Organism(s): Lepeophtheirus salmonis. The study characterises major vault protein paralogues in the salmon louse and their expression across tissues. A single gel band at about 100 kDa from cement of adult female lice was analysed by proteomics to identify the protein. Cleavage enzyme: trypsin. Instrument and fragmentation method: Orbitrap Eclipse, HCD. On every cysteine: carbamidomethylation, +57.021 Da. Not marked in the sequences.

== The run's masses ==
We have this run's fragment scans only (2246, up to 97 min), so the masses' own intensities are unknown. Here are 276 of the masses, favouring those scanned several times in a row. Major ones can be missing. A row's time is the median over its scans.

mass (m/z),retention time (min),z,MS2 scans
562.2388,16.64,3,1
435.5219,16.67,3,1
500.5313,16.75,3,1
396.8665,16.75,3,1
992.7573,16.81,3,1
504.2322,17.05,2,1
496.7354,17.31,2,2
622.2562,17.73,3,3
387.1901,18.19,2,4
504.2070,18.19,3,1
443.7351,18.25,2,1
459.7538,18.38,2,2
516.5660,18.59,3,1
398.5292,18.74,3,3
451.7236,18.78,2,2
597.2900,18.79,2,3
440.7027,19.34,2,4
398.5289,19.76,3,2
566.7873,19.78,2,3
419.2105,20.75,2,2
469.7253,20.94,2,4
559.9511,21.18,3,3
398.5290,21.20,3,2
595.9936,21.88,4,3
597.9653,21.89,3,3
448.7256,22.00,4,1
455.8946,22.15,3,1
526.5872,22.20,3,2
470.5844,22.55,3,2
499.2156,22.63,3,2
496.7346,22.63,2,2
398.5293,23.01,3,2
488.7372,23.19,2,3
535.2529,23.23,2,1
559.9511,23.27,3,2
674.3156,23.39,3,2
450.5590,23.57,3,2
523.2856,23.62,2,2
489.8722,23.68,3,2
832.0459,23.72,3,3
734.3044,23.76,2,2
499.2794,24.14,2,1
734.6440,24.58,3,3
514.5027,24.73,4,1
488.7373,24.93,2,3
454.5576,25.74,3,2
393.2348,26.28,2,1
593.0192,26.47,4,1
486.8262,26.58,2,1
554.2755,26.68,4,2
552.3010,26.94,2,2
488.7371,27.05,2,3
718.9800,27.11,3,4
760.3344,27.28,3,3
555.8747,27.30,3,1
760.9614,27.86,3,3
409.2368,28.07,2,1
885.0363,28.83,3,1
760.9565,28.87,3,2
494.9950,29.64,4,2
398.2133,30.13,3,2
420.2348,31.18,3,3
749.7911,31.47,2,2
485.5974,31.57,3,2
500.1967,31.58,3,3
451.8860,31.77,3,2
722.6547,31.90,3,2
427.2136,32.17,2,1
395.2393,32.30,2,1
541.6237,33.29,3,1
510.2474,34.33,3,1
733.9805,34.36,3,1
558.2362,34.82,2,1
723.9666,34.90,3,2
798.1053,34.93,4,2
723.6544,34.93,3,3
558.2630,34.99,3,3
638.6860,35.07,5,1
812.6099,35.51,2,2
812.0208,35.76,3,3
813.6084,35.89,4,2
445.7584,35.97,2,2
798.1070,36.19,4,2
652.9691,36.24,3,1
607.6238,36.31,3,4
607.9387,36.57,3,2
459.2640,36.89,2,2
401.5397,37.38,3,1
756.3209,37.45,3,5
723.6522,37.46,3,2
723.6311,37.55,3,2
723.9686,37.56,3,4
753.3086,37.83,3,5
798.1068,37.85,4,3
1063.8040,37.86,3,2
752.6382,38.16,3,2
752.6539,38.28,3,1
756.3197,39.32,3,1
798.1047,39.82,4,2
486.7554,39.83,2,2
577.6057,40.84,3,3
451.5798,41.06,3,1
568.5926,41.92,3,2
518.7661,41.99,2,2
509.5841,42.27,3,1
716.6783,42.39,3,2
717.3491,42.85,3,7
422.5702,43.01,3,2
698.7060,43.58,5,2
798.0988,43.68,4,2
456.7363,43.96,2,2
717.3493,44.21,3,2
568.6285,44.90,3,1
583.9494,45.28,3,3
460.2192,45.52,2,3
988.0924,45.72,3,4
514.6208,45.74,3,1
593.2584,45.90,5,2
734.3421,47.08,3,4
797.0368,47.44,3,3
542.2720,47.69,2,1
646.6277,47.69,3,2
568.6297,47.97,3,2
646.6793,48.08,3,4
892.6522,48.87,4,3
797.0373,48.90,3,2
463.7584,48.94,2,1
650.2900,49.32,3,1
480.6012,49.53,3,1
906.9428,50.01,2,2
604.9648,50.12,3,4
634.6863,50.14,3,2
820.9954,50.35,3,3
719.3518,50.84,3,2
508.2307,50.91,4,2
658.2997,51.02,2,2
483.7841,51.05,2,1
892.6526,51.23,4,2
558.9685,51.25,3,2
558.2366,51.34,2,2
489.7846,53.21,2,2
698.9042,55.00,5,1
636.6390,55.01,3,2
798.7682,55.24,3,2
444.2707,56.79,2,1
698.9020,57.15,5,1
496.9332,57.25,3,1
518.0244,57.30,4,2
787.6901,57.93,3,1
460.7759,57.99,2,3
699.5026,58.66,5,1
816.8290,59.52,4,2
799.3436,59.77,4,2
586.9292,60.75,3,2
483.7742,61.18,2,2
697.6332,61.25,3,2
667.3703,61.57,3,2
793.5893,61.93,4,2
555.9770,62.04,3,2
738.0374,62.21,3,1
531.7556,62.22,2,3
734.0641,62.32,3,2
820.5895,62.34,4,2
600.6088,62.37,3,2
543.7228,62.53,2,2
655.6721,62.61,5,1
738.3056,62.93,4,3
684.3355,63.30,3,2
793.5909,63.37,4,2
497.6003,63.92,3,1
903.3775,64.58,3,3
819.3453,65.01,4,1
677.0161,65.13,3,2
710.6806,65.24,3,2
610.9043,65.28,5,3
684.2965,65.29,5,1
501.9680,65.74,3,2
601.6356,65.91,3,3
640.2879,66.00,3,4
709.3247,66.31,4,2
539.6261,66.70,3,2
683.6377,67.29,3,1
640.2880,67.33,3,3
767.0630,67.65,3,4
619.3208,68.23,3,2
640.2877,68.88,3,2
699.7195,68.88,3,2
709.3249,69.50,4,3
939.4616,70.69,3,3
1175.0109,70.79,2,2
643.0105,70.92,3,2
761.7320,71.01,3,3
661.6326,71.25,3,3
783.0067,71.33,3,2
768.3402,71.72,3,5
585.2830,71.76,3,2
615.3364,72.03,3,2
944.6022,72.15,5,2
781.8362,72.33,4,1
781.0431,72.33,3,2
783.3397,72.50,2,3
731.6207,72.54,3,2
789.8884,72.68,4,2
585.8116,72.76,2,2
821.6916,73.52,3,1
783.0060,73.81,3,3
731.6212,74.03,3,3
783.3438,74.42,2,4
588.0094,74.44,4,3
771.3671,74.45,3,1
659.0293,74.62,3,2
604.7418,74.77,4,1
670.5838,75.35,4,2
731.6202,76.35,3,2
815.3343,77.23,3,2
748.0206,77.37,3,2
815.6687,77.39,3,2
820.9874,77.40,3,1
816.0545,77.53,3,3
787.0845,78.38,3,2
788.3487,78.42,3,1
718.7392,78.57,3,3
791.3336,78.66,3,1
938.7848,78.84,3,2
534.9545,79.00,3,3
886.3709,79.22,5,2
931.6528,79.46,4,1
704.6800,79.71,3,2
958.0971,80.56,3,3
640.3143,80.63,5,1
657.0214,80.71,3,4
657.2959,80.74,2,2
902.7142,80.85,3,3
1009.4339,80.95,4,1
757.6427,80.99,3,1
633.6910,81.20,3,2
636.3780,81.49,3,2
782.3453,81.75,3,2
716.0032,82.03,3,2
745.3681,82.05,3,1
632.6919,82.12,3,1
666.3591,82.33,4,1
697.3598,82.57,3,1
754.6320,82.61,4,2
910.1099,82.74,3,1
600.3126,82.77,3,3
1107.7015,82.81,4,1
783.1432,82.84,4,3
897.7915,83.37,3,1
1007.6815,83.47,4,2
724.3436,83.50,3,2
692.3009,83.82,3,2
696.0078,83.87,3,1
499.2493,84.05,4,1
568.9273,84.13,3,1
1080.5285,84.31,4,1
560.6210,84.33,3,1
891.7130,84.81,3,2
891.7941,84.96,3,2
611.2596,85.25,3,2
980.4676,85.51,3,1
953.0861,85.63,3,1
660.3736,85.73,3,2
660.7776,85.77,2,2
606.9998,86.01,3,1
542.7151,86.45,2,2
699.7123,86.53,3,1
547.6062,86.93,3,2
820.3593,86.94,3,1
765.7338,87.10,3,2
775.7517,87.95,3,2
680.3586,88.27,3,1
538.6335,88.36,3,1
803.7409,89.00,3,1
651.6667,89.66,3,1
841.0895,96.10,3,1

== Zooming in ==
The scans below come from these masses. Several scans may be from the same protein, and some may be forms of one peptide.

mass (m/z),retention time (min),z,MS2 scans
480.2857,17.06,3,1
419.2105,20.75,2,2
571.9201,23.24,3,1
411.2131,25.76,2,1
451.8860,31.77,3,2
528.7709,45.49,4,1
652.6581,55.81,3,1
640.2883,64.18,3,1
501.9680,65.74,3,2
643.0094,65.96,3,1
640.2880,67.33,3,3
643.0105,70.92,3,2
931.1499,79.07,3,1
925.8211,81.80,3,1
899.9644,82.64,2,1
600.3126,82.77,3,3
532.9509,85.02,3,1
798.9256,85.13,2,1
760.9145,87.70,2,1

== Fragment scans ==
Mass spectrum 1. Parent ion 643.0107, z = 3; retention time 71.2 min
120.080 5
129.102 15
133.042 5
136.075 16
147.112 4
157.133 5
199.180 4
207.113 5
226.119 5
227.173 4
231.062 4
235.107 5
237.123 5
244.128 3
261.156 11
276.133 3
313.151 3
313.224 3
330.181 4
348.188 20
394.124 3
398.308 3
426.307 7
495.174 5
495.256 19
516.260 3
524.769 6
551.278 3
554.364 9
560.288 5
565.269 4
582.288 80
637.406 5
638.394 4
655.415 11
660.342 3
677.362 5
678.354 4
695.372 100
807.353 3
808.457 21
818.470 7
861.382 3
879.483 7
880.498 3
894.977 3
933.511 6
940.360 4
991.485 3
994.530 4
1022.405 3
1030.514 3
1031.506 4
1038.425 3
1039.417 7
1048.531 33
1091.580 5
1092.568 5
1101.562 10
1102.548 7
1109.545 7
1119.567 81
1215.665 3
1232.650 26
Top candidate: KLALQTYDDAILSFSNK
Estimated confidence: 99%
Explained peaks: 147.112: y(1) +K | 261.156: y(2) +N | 348.188: y(3) +S | 495.256: y(4) +F | 582.288: y(5) +S | 695.372: y(6) +L | 808.457: y(7) +I | 1109.545: y(10) +DDA | 313.224: b(3) +KLA | 426.307: b(4) +L | 554.364: b(5) +Q | 655.415: b(6) +T | 818.470: b(7) +Y | 933.511: b(8) +D | 1048.531: b(9) +D | 524.769: b(9)²⁺ | 1119.567: b(10) +A | 560.288: b(10)²⁺ | 1232.650: b(11) +I | 129.102: y(1)-H2O | 244.128: y(2)-NH3 | 330.181: y(3)-H2O | 677.362: y(6)-H2O | 637.406: b(6)-H2O | 1030.514: b(9)-H2O | 1031.506: b(9)-NH3 | 516.260: b(9)-NH3²⁺ | 1101.562: b(10)-H2O | 1102.548: b(10)-NH3 | 551.278: b(10)-H2O²⁺ | 1091.580: a(10) | 199.180: IL-CO internal | 207.113: SF-CO internal | 227.173: IL internal | 231.062: DD internal | 235.107: SF internal | 394.124: YDD internal | 495.174: TYDD internal | 120.080: imm. F | 136.075: imm. Y

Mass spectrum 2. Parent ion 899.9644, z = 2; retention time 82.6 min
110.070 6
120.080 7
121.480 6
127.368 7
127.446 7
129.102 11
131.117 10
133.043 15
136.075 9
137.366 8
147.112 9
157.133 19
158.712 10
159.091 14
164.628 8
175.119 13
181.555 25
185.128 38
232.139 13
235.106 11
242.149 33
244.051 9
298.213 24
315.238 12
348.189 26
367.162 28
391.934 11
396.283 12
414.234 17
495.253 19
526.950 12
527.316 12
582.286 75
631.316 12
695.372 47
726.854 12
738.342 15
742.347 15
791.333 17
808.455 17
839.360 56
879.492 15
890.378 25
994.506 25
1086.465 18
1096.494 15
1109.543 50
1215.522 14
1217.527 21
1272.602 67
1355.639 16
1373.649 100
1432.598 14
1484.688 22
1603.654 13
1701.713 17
Compared with scan 1, the neutral mass is about 128.10 Da lighter. The peaks in common include that scan's y(1), y(3), y(4), y(5), y(6), y(7) and y(10). Moved by the same mass: scan 1's b(3) to 185.128 (b(2) here), b(4) to 298.213 (b(3) here), b(6) to 527.316 (b(5) here).
Top candidate: LALQTYDDAILSFSNK
Estimated confidence: 99%
Explained peaks: 147.112: y(1) +K | 348.189: y(3) +SN | 495.253: y(4) +F | 582.286: y(5) +S | 695.372: y(6) +L | 808.455: y(7) +I | 879.492: y(8) +A | 994.506: y(9) +D | 1109.543: y(10) +D | 1272.602: y(11) +Y | 1373.649: y(12) +T | 185.128: b(2) +LA | 298.213: b(3) +L | 527.316: b(5) +QT | 129.102: y(1)-H2O | 1355.639: y(12)-H2O | 1484.688: y(13)-NH3 | 742.347: y(13)-H2O²⁺ | 157.133: a(2) | 235.106: SF internal | 242.149: LQ internal | 414.234: ALQT internal | 120.080: imm. F | 136.075: imm. Y

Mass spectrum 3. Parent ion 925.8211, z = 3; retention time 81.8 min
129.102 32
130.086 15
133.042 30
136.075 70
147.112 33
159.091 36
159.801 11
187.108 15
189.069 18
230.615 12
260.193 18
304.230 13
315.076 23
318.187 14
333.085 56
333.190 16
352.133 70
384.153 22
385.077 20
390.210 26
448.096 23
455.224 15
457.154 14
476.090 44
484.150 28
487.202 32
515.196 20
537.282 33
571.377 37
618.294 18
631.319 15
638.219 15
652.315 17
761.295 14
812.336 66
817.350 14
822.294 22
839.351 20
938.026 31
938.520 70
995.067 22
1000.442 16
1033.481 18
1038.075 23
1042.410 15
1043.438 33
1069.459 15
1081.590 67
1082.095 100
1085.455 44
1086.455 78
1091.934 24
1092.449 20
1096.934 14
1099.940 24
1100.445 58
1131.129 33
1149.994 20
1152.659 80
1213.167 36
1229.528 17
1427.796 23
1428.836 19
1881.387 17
Top candidate: MGYYVSSIGGAYVFKPLNQEPTILK
Estimated confidence: 90%
Explained peaks: 147.112: y(1) +K | 260.193: y(2) +L | 571.377: y(5) +PTI | 1152.659: y(10) | 938.026: y(17)²⁺ | 1038.075: y(19)²⁺ +SI | 1081.590: y(20)²⁺ +S | 1131.129: y(21)²⁺ +V | 189.069: b(2) +MG | 352.133: b(3) +Y | 515.196: b(4) +Y | 129.102: y(1)-H2O | 130.086: y(1)-NH3 | 487.202: a(4) | 384.153: GYY internal | 136.075: imm. Y | 1082.095: y(20)²⁺ 13C

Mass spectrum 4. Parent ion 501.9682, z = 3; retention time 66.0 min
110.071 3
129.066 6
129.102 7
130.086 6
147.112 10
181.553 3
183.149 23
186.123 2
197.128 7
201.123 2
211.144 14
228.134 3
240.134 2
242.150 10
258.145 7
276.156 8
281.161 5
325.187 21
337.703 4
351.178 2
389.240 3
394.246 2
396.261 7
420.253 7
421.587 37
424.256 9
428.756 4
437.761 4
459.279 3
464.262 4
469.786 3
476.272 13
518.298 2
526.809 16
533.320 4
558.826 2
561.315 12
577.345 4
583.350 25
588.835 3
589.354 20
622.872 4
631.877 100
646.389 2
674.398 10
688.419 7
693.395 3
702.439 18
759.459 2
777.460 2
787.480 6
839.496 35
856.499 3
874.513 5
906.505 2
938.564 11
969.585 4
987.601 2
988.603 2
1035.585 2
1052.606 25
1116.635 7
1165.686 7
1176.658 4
Top candidate: GALPLNVHILSLEK
Estimated confidence: 99%
Explained peaks: 147.112: y(1) +K | 276.156: y(2) +E | 389.240: y(3) +L | 476.272: y(4) +S | 589.354: y(5) +L | 702.439: y(6) +I | 839.496: y(7) +H | 420.253: y(7)²⁺ | 938.564: y(8) +V | 469.786: y(8)²⁺ | 1052.606: y(9) +N | 526.809: y(9)²⁺ | 1165.686: y(10) +L | 583.350: y(10)²⁺ | 631.877: y(11)²⁺ +P | 421.587: y(11)³⁺ | 688.419: y(12)²⁺ +L | 459.279: y(12)³⁺ | 129.066: b(2) +GA | 242.150: b(3) +L | 129.102: y(1)-H2O | 130.086: y(1)-NH3 | 258.145: y(2)-H2O | 1035.585: y(9)-NH3 | 518.298: y(9)-NH3²⁺ | 622.872: y(11)-H2O²⁺ | 183.149: LP-CO internal | 201.123: LS internal | 211.144: LP internal | 228.134: LN internal | 325.187: PLN internal | 351.178: NVH internal | 424.256: PLNV internal | 464.262: LNVH internal | 561.315: PLNVH internal | 674.398: PLNVHI internal | 110.071: imm. H

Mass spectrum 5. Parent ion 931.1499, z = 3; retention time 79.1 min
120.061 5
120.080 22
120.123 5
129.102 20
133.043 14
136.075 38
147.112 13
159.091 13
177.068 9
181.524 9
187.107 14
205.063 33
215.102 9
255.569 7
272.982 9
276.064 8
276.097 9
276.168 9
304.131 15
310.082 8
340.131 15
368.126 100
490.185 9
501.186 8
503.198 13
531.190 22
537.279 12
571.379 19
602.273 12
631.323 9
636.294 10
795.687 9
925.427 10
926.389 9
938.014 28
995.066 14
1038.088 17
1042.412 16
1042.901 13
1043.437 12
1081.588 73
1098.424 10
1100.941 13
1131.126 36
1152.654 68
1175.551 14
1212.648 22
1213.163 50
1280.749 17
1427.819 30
Against scan 3, the neutral mass is about 15.99 Da heavier. The peaks in common include scan 3's y(1), y(5), y(10), y(17)²⁺, y(19)²⁺, y(20)²⁺ and y(21)²⁺. Moved by the same mass: that scan's b(3) to 368.126, b(4) to 531.190.
Top candidate: M[+15.9949]GYYVSSIGGAYVFKPLNQEPTILK
Estimated confidence: 90%
Explained peaks: 147.112: y(1) +K | 571.379: y(5) | 1152.654: y(10) | 1280.749: y(11) +K | 1427.819: y(12) +F | 938.014: y(17)²⁺ | 1038.088: y(19)²⁺ +SI | 1081.588: y(20)²⁺ +S | 1131.126: y(21)²⁺ +V | 1212.648: y(22)²⁺ +Y | 205.063: b(2) +M[+15.9949]G | 368.126: b(3) +Y | 531.190: b(4) +Y | 129.102: y(1)-H2O | 177.068: a(2) | 340.131: a(3) | 187.107: VS internal | 276.168: FK internal | 120.080: imm. F | 136.075: imm. Y

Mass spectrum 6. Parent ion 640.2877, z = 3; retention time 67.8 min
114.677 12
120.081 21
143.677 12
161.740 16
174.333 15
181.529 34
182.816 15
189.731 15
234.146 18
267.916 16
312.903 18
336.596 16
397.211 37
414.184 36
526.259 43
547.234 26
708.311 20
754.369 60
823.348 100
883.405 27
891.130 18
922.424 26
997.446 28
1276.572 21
Top candidate: FEHFFDVNEDLEYSK
Estimated confidence: 99%
Explained peaks: 234.146: y(2) +SK | 397.211: y(3) +Y | 526.259: y(4) +E | 754.369: y(6) +DL | 883.405: y(7) +E | 997.446: y(8) +N | 414.184: b(3) +FEH | 708.311: b(5) +FF | 823.348: b(6) +D | 922.424: b(7) +V | 547.234: HFFD internal | 120.081: imm. F

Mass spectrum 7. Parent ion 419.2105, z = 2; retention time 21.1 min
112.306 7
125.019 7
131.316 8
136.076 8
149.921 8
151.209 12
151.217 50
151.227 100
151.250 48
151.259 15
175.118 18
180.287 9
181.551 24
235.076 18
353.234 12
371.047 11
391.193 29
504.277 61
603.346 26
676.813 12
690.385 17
Top candidate: M[+15.9949]SVLTDR
Estimated confidence: 99%
Explained peaks: 175.118: y(1) +R | 391.193: y(3) +TD | 504.277: y(4) +L | 603.346: y(5) +V | 690.385: y(6) +S | 235.076: b(2) +M[+15.9949]S

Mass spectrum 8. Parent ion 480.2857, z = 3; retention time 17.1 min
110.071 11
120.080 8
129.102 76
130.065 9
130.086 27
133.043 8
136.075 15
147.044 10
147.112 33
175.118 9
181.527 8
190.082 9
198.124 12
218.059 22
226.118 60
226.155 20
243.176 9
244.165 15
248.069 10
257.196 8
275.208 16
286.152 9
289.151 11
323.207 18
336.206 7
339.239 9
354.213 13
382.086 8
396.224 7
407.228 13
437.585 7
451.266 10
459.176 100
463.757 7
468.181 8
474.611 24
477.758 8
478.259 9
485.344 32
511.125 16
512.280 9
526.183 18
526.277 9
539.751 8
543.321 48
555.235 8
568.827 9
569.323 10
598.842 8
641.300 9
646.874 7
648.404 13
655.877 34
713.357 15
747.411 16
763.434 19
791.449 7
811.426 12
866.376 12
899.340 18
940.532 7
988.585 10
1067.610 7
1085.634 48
Top candidate: KPQPPKDYPIKK
Estimated confidence: 99%
Explained peaks: 147.112: y(1) +K | 275.208: y(2) +K | 485.344: y(4) +PI | 243.176: y(4)²⁺ | 648.404: y(5) +Y | 763.434: y(6) +D | 988.585: y(8) +PK | 1085.634: y(9) +P | 543.321: y(9)²⁺ | 655.877: y(11)²⁺ +PQ | 437.585: y(11)³⁺ | 226.155: b(2) +KP | 354.213: b(3) +Q | 451.266: b(4) +P | 396.224: b(7)²⁺ +PKD | 477.758: b(8)²⁺ +Y | 526.277: b(9)²⁺ +P | 646.874: b(11)²⁺ +IK | 129.102: y(1)-H2O | 130.086: y(1)-NH3 | 257.196: y(2)-H2O | 598.842: y(10)-NH3²⁺ | 336.206: b(3)-H2O | 474.611: precursor-NH3³⁺ | 198.124: PQ-CO internal | 226.118: PQ internal | 323.207: PPK internal | 339.239: PIK internal | 136.075: imm. Y | 478.259: b(8)²⁺ 13C

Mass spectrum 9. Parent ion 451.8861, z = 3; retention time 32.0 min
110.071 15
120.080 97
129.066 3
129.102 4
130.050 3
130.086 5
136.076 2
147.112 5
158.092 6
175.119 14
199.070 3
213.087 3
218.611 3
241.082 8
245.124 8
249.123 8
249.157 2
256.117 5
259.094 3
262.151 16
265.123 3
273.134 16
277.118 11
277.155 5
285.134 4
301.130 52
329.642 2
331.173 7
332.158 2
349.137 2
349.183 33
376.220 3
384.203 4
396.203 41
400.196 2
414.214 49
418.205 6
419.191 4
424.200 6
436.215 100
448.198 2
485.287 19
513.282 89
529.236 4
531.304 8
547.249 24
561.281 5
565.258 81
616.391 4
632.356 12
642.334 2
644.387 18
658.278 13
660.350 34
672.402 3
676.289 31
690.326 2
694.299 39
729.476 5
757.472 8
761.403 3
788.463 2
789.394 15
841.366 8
Top candidate: HYLVFEESSSR
Estimated confidence: 99%
Explained peaks: 175.119: y(1) +R | 262.151: y(2) +S | 349.183: y(3) +S | 436.215: y(4) +S | 218.611: y(4)²⁺ | 565.258: y(5) +E | 694.299: y(6) +E | 841.366: y(7) +F | 301.130: b(2) +HY | 414.214: b(3) +L | 513.282: b(4) +V | 660.350: b(5) +F | 789.394: b(6) +E | 158.092: y(1)-NH3 | 245.124: y(2)-NH3 | 331.173: y(3)-H2O | 332.158: y(3)-NH3 | 418.205: y(4)-H2O | 419.191: y(4)-NH3 | 547.249: y(5)-H2O | 676.289: y(6)-H2O | 396.203: b(3)-H2O | 642.334: b(5)-H2O | 273.134: a(2) | 485.287: a(4) | 632.356: a(5) | 761.403: a(6) | 241.082: EE-H2O internal | 249.123: FE-CO internal | 259.094: EE internal | 277.118: FE internal | 277.155: YL internal | 376.220: YLV internal | 110.071: imm. H | 120.080: imm. F | 136.076: imm. Y

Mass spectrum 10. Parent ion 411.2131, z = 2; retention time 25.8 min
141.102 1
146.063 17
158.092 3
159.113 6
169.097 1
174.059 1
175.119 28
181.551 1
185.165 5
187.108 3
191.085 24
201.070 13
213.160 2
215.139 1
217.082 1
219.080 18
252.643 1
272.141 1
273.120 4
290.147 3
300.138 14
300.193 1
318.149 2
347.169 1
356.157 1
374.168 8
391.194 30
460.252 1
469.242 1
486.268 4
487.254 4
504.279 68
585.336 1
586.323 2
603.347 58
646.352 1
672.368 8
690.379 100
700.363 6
Against scan 7, the neutral mass is about 15.99 Da lighter. Recurring here: that scan's y(1), y(3), y(4), y(5) and y(6). Shifted by that mass: scan 7's b(2) to 219.080.
Top candidate: MSVLTDR
Estimated confidence: 99%
Explained peaks: 175.119: y(1) +R | 290.147: y(2) +D | 391.194: y(3) +T | 504.279: y(4) +L | 252.643: y(4)²⁺ | 603.347: y(5) +V | 690.379: y(6) +S | 219.080: b(2) +MS | 318.149: b(3) +V | 158.092: y(1)-NH3 | 273.120: y(2)-NH3 | 374.168: y(3)-NH3 | 486.268: y(4)-H2O | 487.254: y(4)-NH3 | 585.336: y(5)-H2O | 586.323: y(5)-NH3 | 672.368: y(6)-H2O | 201.070: b(2)-H2O | 300.138: b(3)-H2O | 191.085: a(2) | 159.113: SV-CO internal | 169.097: SV-H2O internal | 185.165: VL-CO internal | 187.108: SV internal | 213.160: VL internal | 215.139: LT internal | 217.082: TD internal | 300.193: SVL internal

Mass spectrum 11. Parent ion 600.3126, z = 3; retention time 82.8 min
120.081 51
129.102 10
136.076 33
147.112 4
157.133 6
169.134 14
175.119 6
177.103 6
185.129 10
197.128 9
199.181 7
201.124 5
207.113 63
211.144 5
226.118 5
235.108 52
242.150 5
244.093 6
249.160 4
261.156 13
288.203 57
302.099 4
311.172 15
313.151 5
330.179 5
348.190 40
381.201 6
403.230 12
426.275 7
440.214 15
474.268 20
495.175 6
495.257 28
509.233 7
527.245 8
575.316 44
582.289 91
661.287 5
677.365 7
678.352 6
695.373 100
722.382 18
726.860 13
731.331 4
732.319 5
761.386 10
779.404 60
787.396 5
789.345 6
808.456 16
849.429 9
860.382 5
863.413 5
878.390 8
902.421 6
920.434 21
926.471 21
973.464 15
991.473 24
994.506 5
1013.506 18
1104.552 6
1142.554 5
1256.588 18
The same neutral mass as scan 2, in a different charge state and at about the same time. Recurring here: that scan's b(2), y(1), y(3), y(4), y(5), y(6) and y(7).
Top candidate: LALQTYDDAILSFSNK
Estimated confidence: 99%
Explained peaks: 147.112: y(1) +K | 261.156: y(2) +N | 348.190: y(3) +S | 495.257: y(4) +F | 582.289: y(5) +S | 695.373: y(6) +L | 808.456: y(7) +I | 185.129: b(2) +LA | 426.275: b(4) +LQ | 920.434: b(8) | 991.473: b(9) +A | 1104.552: b(10) +I | 129.102: y(1)-H2O | 330.179: y(3)-H2O | 677.365: y(6)-H2O | 678.352: y(6)-NH3 | 787.396: b(7)-H2O | 902.421: b(8)-H2O | 973.464: b(9)-H2O | 157.133: a(2) | 201.124: LS internal | 207.113: SF-CO internal | 235.108: SF internal | 242.150: LQ internal | 302.099: DDA internal | 495.175: TYDD internal | 120.081: imm. F | 136.076: imm. Y

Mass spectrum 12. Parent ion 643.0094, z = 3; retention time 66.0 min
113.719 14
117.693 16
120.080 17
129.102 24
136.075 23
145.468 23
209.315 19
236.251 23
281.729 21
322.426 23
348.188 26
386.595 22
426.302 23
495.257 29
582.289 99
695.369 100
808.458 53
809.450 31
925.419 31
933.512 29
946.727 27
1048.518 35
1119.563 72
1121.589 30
Same precursor as scan 1, but 5 min earlier. Recurring here: scan 1's b(8), b(9), b(10), y(3), y(4), y(5), y(6) and y(7).
Top candidate: KLALQTYDDAILSFSNK
Estimated confidence: 99%
Explained peaks: 348.188: y(3) +SNK | 495.257: y(4) +F | 582.289: y(5) +S | 695.369: y(6) +L | 808.458: y(7) +I | 426.302: b(4) | 933.512: b(8) | 1048.518: b(9) +D | 1119.563: b(10) +A | 129.102: y(1)-H2O | 120.080: imm. F | 136.075: imm. Y

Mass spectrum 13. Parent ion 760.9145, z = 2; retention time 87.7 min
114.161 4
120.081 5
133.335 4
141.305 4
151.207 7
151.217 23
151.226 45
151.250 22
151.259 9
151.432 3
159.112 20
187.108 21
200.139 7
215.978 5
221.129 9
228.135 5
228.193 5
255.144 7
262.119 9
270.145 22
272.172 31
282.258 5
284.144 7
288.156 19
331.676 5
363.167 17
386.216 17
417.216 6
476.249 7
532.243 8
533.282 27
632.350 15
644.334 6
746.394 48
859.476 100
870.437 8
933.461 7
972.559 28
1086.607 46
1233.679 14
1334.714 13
Top candidate: SVTFNILNVFNPR
Estimated confidence: 99%
Explained peaks: 272.172: y(2) +PR | 386.216: y(3) +N | 533.282: y(4) +F | 632.350: y(5) +V | 746.394: y(6) +N | 859.476: y(7) +L | 972.559: y(8) +I | 1086.607: y(9) +N | 1233.679: y(10) +F | 1334.714: y(11) +T | 187.108: b(2) +SV | 288.156: b(3) +T | 255.144: y(2)-NH3 | 270.145: b(3)-H2O | 417.216: b(4)-H2O | 532.243: b(5)-NH3 | 644.334: b(6)-H2O | 159.112: a(2) | 200.139: NI-CO internal | 228.135: NI internal | 262.119: FN internal | 363.167: TFN internal | 476.249: TFNI internal | 120.081: imm. F

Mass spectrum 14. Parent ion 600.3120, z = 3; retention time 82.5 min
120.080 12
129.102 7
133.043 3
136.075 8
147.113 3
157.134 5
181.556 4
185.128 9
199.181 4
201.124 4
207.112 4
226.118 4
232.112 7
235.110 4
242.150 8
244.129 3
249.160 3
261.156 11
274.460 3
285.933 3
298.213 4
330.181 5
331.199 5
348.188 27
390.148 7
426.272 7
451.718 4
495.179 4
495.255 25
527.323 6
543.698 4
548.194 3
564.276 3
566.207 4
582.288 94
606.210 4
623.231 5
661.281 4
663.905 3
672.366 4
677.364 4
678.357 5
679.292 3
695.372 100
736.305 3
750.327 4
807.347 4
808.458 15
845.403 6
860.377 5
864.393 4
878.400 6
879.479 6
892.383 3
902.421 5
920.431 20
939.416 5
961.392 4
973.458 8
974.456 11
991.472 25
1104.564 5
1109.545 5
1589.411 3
The same neutral mass as scan 2, in a different charge state and at about the same time. Shared peaks include that scan's b(5), y(1), y(3), y(4), y(5), y(6), y(7) and y(10).
Top candidate: LALQTYDDAILSFSNK
Estimated confidence: 99%
Explained peaks: 147.113: y(1) +K | 261.156: y(2) +N | 348.188: y(3) +S | 495.255: y(4) +F | 582.288: y(5) +S | 695.372: y(6) +L | 808.458: y(7) +I | 1109.545: y(10) +DDA | 185.128: b(2) +LA | 298.213: b(3) +L | 426.272: b(4) +Q | 527.323: b(5) +T | 920.431: b(8) +YDD | 991.472: b(9) +A | 1104.564: b(10) +I | 129.102: y(1)-H2O | 244.129: y(2)-NH3 | 330.181: y(3)-H2O | 564.276: y(5)-H2O | 677.364: y(6)-H2O | 672.366: b(6)-H2O | 902.421: b(8)-H2O | 973.458: b(9)-H2O | 974.456: b(9)-NH3 | 157.134: a(2) | 201.124: LS internal | 207.112: SF-CO internal | 235.110: SF internal | 242.150: LQ internal | 120.080: imm. F | 136.075: imm. Y

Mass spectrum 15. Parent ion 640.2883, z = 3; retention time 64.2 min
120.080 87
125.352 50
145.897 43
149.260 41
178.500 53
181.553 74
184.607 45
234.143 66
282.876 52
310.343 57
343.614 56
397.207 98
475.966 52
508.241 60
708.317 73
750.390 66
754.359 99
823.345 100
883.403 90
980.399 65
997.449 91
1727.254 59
Same precursor as scan 6, but 4 min earlier. The peaks in common include that scan's b(5), b(6), y(2), y(3), y(6), y(7) and y(8).
Top candidate: FEHFFDVNEDLEYSK
Estimated confidence: 99%
Explained peaks: 234.143: y(2) +SK | 397.207: y(3) +Y | 754.359: y(6) +DLE | 883.403: y(7) +E | 997.449: y(8) +N | 708.317: b(5) | 823.345: b(6) +D | 508.241: y(4)-H2O | 120.080: imm. F

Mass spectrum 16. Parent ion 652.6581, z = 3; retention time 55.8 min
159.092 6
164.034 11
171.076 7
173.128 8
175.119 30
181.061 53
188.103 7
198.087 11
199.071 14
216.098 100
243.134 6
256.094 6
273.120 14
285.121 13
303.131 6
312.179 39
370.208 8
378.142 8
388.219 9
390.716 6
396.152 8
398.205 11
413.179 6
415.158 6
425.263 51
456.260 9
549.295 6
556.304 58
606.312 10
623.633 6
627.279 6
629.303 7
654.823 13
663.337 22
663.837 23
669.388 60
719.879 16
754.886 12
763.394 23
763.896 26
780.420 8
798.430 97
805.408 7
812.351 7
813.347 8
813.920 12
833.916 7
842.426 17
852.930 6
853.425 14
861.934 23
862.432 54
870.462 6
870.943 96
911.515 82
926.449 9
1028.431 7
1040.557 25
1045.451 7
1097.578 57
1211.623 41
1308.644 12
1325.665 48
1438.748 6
Top candidate: SQGGTSLNNGEIELMLHR
Estimated confidence: 99%
Explained peaks: 175.119: y(1) +R | 312.179: y(2) +H | 425.263: y(3) +L | 556.304: y(4) +M | 669.388: y(5) +L | 798.430: y(6) +E | 911.515: y(7) +I | 456.260: y(7)²⁺ | 1040.557: y(8) +E | 1097.578: y(9) +G | 549.295: y(9)²⁺ | 1211.623: y(10) +N | 606.312: y(10)²⁺ | 1325.665: y(11) +N | 663.337: y(11)²⁺ | 1438.748: y(12) +L | 719.879: y(12)²⁺ | 763.394: y(13)²⁺ +S | 813.920: y(14)²⁺ +T | 842.426: y(15)²⁺ +G | 870.943: y(16)²⁺ +G | 216.098: b(2) +SQ | 273.120: b(3) +G | 1045.451: b(11) | 780.420: y(6)-H2O | 390.716: y(6)-H2O²⁺ | 1308.644: y(11)-NH3 | 654.823: y(11)-NH3²⁺ | 754.886: y(13)-NH3²⁺ | 805.408: y(14)-NH3²⁺ | 833.916: y(15)-NH3²⁺ | 861.934: y(16)-H2O²⁺ | 862.432: y(16)-NH3²⁺ | 926.449: y(17)-NH3²⁺ | 198.087: b(2)-H2O | 199.071: b(2)-NH3 | 256.094: b(3)-NH3 | 413.179: b(5)-H2O | 1028.431: b(11)-NH3 | 188.103: a(2) | 243.134: EI internal | 303.131: GGTS internal | 415.158: NNGE internal | 663.837: y(11)²⁺ 13C | 763.896: y(13)²⁺ 13C

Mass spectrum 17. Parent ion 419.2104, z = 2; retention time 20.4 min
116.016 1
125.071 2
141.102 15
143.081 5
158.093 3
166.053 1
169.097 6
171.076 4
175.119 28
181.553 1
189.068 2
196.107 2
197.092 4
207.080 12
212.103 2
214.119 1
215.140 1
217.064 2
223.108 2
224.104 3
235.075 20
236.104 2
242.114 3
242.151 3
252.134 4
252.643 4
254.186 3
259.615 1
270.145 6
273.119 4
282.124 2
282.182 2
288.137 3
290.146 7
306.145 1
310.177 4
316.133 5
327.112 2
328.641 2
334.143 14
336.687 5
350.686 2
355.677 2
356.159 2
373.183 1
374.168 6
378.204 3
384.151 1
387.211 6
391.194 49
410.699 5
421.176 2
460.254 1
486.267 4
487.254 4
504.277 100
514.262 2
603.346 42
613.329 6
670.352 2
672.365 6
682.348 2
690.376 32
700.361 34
Same precursor as scan 7. The peaks in common include scan 7's b(2), y(1), y(3), y(4), y(5) and y(6).
Top candidate: M[+15.9949]SVLTDR
Estimated confidence: 99%
Explained peaks: 175.119: y(1) +R | 290.146: y(2) +D | 391.194: y(3) +T | 504.277: y(4) +L | 252.643: y(4)²⁺ | 603.346: y(5) +V | 690.376: y(6) +S | 235.075: b(2) +M[+15.9949]S | 334.143: b(3) +V | 158.093: y(1)-NH3 | 273.119: y(2)-NH3 | 373.183: y(3)-H2O | 374.168: y(3)-NH3 | 486.267: y(4)-H2O | 487.254: y(4)-NH3 | 672.365: y(6)-H2O | 336.687: y(6)-H2O²⁺ | 171.076: b(2)-CH4SO | 217.064: b(2)-H2O | 270.145: b(3)-CH4SO | 316.133: b(3)-H2O | 207.080: a(2) | 306.145: a(3) | 387.211: precursor-CH4SO²⁺ | 410.699: precursor-NH3²⁺ | 215.140: LT internal

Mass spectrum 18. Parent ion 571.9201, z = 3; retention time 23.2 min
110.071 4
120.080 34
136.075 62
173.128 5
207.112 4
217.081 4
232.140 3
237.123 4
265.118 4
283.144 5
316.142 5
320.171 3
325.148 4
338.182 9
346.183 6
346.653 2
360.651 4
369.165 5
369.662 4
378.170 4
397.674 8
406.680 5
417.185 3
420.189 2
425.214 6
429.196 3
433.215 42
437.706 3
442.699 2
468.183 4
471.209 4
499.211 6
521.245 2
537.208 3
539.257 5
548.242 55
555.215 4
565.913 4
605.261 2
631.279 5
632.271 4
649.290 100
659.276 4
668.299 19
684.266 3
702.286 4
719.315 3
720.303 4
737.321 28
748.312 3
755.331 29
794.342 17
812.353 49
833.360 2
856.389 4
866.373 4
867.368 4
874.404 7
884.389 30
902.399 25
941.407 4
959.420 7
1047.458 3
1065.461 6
Top candidate: SIHSNESFYTDSNGR
Estimated confidence: 99%
Explained peaks: 232.140: y(2) +GR | 346.183: y(3) +N | 433.215: y(4) +S | 548.242: y(5) +D | 649.290: y(6) +T | 325.148: y(6)²⁺ | 812.353: y(7) +Y | 406.680: y(7)²⁺ | 959.420: y(8) +F | 338.182: b(3) +SIH | 425.214: b(4) +S | 539.257: b(5) +N | 668.299: b(6) +E | 755.331: b(7) +S | 378.170: b(7)²⁺ | 902.399: b(8) +F | 1065.461: b(9) +Y | 631.279: y(6)-H2O | 316.142: y(6)-H2O²⁺ | 794.342: y(7)-H2O | 397.674: y(7)-H2O²⁺ | 941.407: y(8)-H2O | 471.209: y(8)-H2O²⁺ | 748.312: y(13)-H2O²⁺ | 320.171: b(3)-H2O | 521.245: b(5)-H2O | 737.321: b(7)-H2O | 369.165: b(7)-H2O²⁺ | 884.389: b(8)-H2O | 442.699: b(8)-H2O²⁺ | 1047.458: b(9)-H2O | 173.128: a(2) | 874.404: a(8) | 565.913: precursor-H2O³⁺ | 217.081: ES internal | 237.123: YT-CO internal | 265.118: YT internal | 468.183: HSNE internal | 110.071: imm. H | 120.080: imm. F | 136.075: imm. Y

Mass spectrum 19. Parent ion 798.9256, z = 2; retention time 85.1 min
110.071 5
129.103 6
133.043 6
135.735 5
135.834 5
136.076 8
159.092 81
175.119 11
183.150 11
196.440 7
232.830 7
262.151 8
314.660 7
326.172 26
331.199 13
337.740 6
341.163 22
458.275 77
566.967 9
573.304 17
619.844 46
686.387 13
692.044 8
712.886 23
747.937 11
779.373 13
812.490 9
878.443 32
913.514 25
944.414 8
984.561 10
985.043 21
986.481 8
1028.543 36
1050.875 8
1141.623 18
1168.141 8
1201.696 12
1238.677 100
Top candidate: ATWPLDLNLDPVSR
Estimated confidence: 99%
Explained peaks: 175.119: y(1) +R | 262.151: y(2) +S | 458.275: y(4) +PV | 573.304: y(5) +D | 686.387: y(6) +L | 913.514: y(8) +LN | 1028.543: y(9) +D | 1141.623: y(10) +L | 1238.677: y(11) +P | 619.844: y(11)²⁺ | 712.886: y(12)²⁺ +W | 341.163: b(3)-H2O | 326.172: PLD internal | 159.092: imm. W

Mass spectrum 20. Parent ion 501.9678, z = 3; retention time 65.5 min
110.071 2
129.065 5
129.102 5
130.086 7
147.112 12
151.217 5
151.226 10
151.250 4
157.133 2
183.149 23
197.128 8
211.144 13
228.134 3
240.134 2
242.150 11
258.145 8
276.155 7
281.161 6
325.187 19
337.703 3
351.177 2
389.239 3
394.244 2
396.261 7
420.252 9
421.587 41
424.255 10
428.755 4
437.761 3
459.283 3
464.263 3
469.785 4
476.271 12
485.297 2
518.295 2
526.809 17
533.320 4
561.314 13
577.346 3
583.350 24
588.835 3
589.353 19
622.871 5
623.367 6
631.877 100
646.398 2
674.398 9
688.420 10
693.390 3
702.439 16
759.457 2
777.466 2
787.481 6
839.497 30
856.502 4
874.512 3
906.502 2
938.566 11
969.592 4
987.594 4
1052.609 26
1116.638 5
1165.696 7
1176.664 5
Same precursor as scan 4. Recurring here: scan 4's y(9), y(9)²⁺, y(10), y(10)²⁺, y(11)²⁺, y(11)³⁺, y(12)²⁺ and y(12)³⁺.
Top candidate: GALPLNVHILSLEK
Estimated confidence: 99%
Explained peaks: 147.112: y(1) +K | 276.155: y(2) +E | 389.239: y(3) +L | 476.271: y(4) +S | 589.353: y(5) +L | 702.439: y(6) +I | 839.497: y(7) +H | 420.252: y(7)²⁺ | 938.566: y(8) +V | 469.785: y(8)²⁺ | 1052.609: y(9) +N | 526.809: y(9)²⁺ | 1165.696: y(10) +L | 583.350: y(10)²⁺ | 631.877: y(11)²⁺ +P | 421.587: y(11)³⁺ | 688.420: y(12)²⁺ +L | 459.283: y(12)³⁺ | 129.065: b(2) +GA | 242.150: b(3) +L | 129.102: y(1)-H2O | 130.086: y(1)-NH3 | 258.145: y(2)-H2O | 518.295: y(9)-NH3²⁺ | 622.871: y(11)-H2O²⁺ | 623.367: y(11)-NH3²⁺ | 183.149: LP-CO internal | 211.144: LP internal | 228.134: LN internal | 325.187: PLN internal | 351.177: NVH internal | 424.255: PLNV internal | 464.263: LNVH internal | 561.314: PLNVH internal | 674.398: PLNVHI internal | 110.071: imm. H

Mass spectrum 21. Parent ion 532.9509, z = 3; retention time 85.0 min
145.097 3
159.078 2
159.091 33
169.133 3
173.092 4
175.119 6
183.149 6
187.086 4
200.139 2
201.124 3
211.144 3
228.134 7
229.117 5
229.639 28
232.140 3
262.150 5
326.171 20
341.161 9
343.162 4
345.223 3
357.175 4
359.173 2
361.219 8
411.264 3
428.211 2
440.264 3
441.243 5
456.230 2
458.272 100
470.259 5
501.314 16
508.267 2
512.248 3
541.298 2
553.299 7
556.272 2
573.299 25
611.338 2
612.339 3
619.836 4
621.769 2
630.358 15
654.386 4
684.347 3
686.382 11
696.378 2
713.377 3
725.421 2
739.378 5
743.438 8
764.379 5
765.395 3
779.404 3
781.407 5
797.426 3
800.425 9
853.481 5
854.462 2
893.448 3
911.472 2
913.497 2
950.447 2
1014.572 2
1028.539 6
The same neutral mass as scan 19, at another charge and at about the same time. The peaks in common include that scan's y(1), y(2), y(4), y(5), y(6), y(8), y(9) and y(11)²⁺.
Top candidate: ATWPLDLNLDPVSR
Estimated confidence: 99%
Explained peaks: 175.119: y(1) +R | 262.150: y(2) +S | 361.219: y(3) +V | 458.272: y(4) +P | 229.639: y(4)²⁺ | 573.299: y(5) +D | 686.382: y(6) +L | 800.425: y(7) +N | 913.497: y(8) +L | 1028.539: y(9) +D | 619.836: y(11)²⁺ +PL | 173.092: b(2) +AT | 359.173: b(3) +W | 456.230: b(4) +P | 797.426: b(7) +LDL | 911.472: b(8) +N | 440.264: y(4)-H2O | 441.243: y(4)-NH3 | 556.272: y(5)-NH3 | 341.161: b(3)-H2O | 779.404: b(7)-H2O | 893.448: b(8)-H2O | 145.097: a(2) | 183.149: PL-CO internal | 200.139: LN-CO internal | 201.124: LD-CO internal | 211.144: PL internal | 228.134: LN internal | 229.117: LD internal | 326.171: PLD internal | 343.162: DLN internal | 512.248: WPLD internal | 553.299: PLDLN internal | 159.091: imm. W

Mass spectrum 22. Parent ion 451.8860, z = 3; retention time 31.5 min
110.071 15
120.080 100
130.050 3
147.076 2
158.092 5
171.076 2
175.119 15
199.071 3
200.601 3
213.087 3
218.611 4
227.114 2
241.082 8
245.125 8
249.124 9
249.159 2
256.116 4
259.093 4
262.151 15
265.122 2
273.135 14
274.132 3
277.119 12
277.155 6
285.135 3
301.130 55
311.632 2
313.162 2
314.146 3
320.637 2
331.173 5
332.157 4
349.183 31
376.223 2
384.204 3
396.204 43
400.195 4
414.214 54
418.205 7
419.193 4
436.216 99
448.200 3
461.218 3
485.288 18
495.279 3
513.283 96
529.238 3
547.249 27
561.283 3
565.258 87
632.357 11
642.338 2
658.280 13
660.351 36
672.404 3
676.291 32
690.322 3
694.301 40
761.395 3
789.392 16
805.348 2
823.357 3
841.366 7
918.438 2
The same precursor as scan 9. Shared peaks include scan 9's y(1), y(2), y(3), y(4), y(4)²⁺, y(5), y(6) and y(7).
Top candidate: HYLVFEESSSR
Estimated confidence: 99%
Explained peaks: 175.119: y(1) +R | 262.151: y(2) +S | 349.183: y(3) +S | 436.216: y(4) +S | 218.611: y(4)²⁺ | 565.258: y(5) +E | 694.301: y(6) +E | 841.366: y(7) +F | 301.130: b(2) +HY | 414.214: b(3) +L | 513.283: b(4) +V | 660.351: b(5) +F | 789.392: b(6) +E | 918.438: b(7) +E | 158.092: y(1)-NH3 | 245.125: y(2)-NH3 | 331.173: y(3)-H2O | 332.157: y(3)-NH3 | 418.205: y(4)-H2O | 419.193: y(4)-NH3 | 547.249: y(5)-H2O | 676.291: y(6)-H2O | 823.357: y(7)-H2O | 396.204: b(3)-H2O | 642.338: b(5)-H2O | 273.135: a(2) | 485.288: a(4) | 632.357: a(5) | 761.395: a(6) | 241.082: EE-H2O internal | 249.124: FE-CO internal | 249.159: YL-CO internal | 259.093: EE internal | 277.119: FE internal | 277.155: YL internal | 376.223: YLV internal | 110.071: imm. H | 120.080: imm. F

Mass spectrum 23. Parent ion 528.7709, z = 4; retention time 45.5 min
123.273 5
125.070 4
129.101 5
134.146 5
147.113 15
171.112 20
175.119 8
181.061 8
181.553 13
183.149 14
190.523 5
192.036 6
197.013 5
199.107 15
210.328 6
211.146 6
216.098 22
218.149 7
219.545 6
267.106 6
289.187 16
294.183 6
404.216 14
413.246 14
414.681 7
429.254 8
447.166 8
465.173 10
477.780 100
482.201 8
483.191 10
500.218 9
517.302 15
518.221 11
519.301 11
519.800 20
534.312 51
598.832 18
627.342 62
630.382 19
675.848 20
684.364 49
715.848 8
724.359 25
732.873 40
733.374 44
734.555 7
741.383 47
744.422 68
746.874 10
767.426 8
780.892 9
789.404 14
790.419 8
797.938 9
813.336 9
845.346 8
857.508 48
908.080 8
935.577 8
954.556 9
Relative to scan 16, the neutral mass is about 156.10 Da heavier. The peaks in common include scan 16's b(2) and y(1). Moved by the same mass, divided by the ion's charge: scan 16's y(7)²⁺ to 534.312 (y(8)²⁺ here), y(9)²⁺ to 627.342 (y(10)²⁺ here), y(10)²⁺ to 684.364 (y(11)²⁺ here), y(11)²⁺ to 741.383 (y(12)²⁺ here).
Top candidate: SQGGTSLNNGEIELMLHRR
Estimated confidence: 99%
Explained peaks: 175.119: y(1) +R | 413.246: y(6)²⁺ | 534.312: y(8)²⁺ +IE | 598.832: y(9)²⁺ +E | 627.342: y(10)²⁺ +G | 684.364: y(11)²⁺ +N | 741.383: y(12)²⁺ +N | 216.098: b(2) +SQ | 518.221: b(6) | 675.848: y(11)-NH3²⁺ | 732.873: y(12)-NH3²⁺ | 733.374: y(12)-NH3²⁺ 13C
Likely co-fragmented peptide: TPINLIDAAK (2+, m/z 528.31): 147.113: y(1) | 199.107: b(2) | 218.149: y(2) | 289.187: y(3) | 404.216: y(4) | 517.302: y(5) | 630.382: y(6) | 744.422: y(7) | 767.426: b(7) | 857.508: y(8) | 954.556: y(9)

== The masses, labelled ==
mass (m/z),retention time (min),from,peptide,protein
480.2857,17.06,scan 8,KPQPPKDYPIKK,Alpha-mannosidase (A0A0K2U4U2)
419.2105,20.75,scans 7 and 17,M[+15.9949]SVLTDR,Alpha-mannosidase (A0A0K2U4U2)
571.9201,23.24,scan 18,SIHSNESFYTDSNGR,Alpha-mannosidase (A0A0K2U4U2)
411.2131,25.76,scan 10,MSVLTDR,Alpha-mannosidase (A0A0K2U4U2)
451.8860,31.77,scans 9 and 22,HYLVFEESSSR,Alpha-mannosidase (A0A0K2U4U2)
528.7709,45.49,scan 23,SQGGTSLNNGEIELMLHRR,Alpha-mannosidase (A0A0K2U4U2)
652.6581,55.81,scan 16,SQGGTSLNNGEIELMLHR,Alpha-mannosidase (A0A0K2U4U2)
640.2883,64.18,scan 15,FEHFFDVNEDLEYSK,Alpha-mannosidase (A0A0K2U4U2)
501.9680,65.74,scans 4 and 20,GALPLNVHILSLEK,Alpha-mannosidase (A0A0K2U4U2)
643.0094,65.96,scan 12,KLALQTYDDAILSFSNK,Alpha-mannosidase (A0A0K2U4U2)
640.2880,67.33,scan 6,FEHFFDVNEDLEYSK,Alpha-mannosidase (A0A0K2U4U2)
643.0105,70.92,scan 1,KLALQTYDDAILSFSNK,Alpha-mannosidase (A0A0K2U4U2)
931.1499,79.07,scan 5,M[+15.9949]GYYVSSIGGAYVFKPLNQEPTILK,Alpha-mannosidase (A0A0K2U4U2)
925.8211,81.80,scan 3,MGYYVSSIGGAYVFKPLNQEPTILK,Alpha-mannosidase (A0A0K2U4U2)
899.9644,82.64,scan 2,LALQTYDDAILSFSNK,Alpha-mannosidase (A0A0K2U4U2)
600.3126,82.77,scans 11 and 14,LALQTYDDAILSFSNK,Alpha-mannosidase (A0A0K2U4U2)
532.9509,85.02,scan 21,ATWPLDLNLDPVSR,Alpha-mannosidase (A0A0K2U4U2)
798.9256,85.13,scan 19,ATWPLDLNLDPVSR,Alpha-mannosidase (A0A0K2U4U2)
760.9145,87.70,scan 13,SVTFNILNVFNPR,Alpha-mannosidase (A0A0K2U4U2)

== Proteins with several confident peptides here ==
- Scans 1, 2, 3, 4, 5, 6, 7, 8, 9, 10, 11, 12, 13, 14, 15, 16, 17, 18, 19, 20, 21, 22 and 23: 13 peptides of Alpha-mannosidase (A0A0K2U4U2). These scans cover residues 598-622, 685-699, 710-723, 741-766, 794-804, 809-851 and 860-887 of its 927 residues.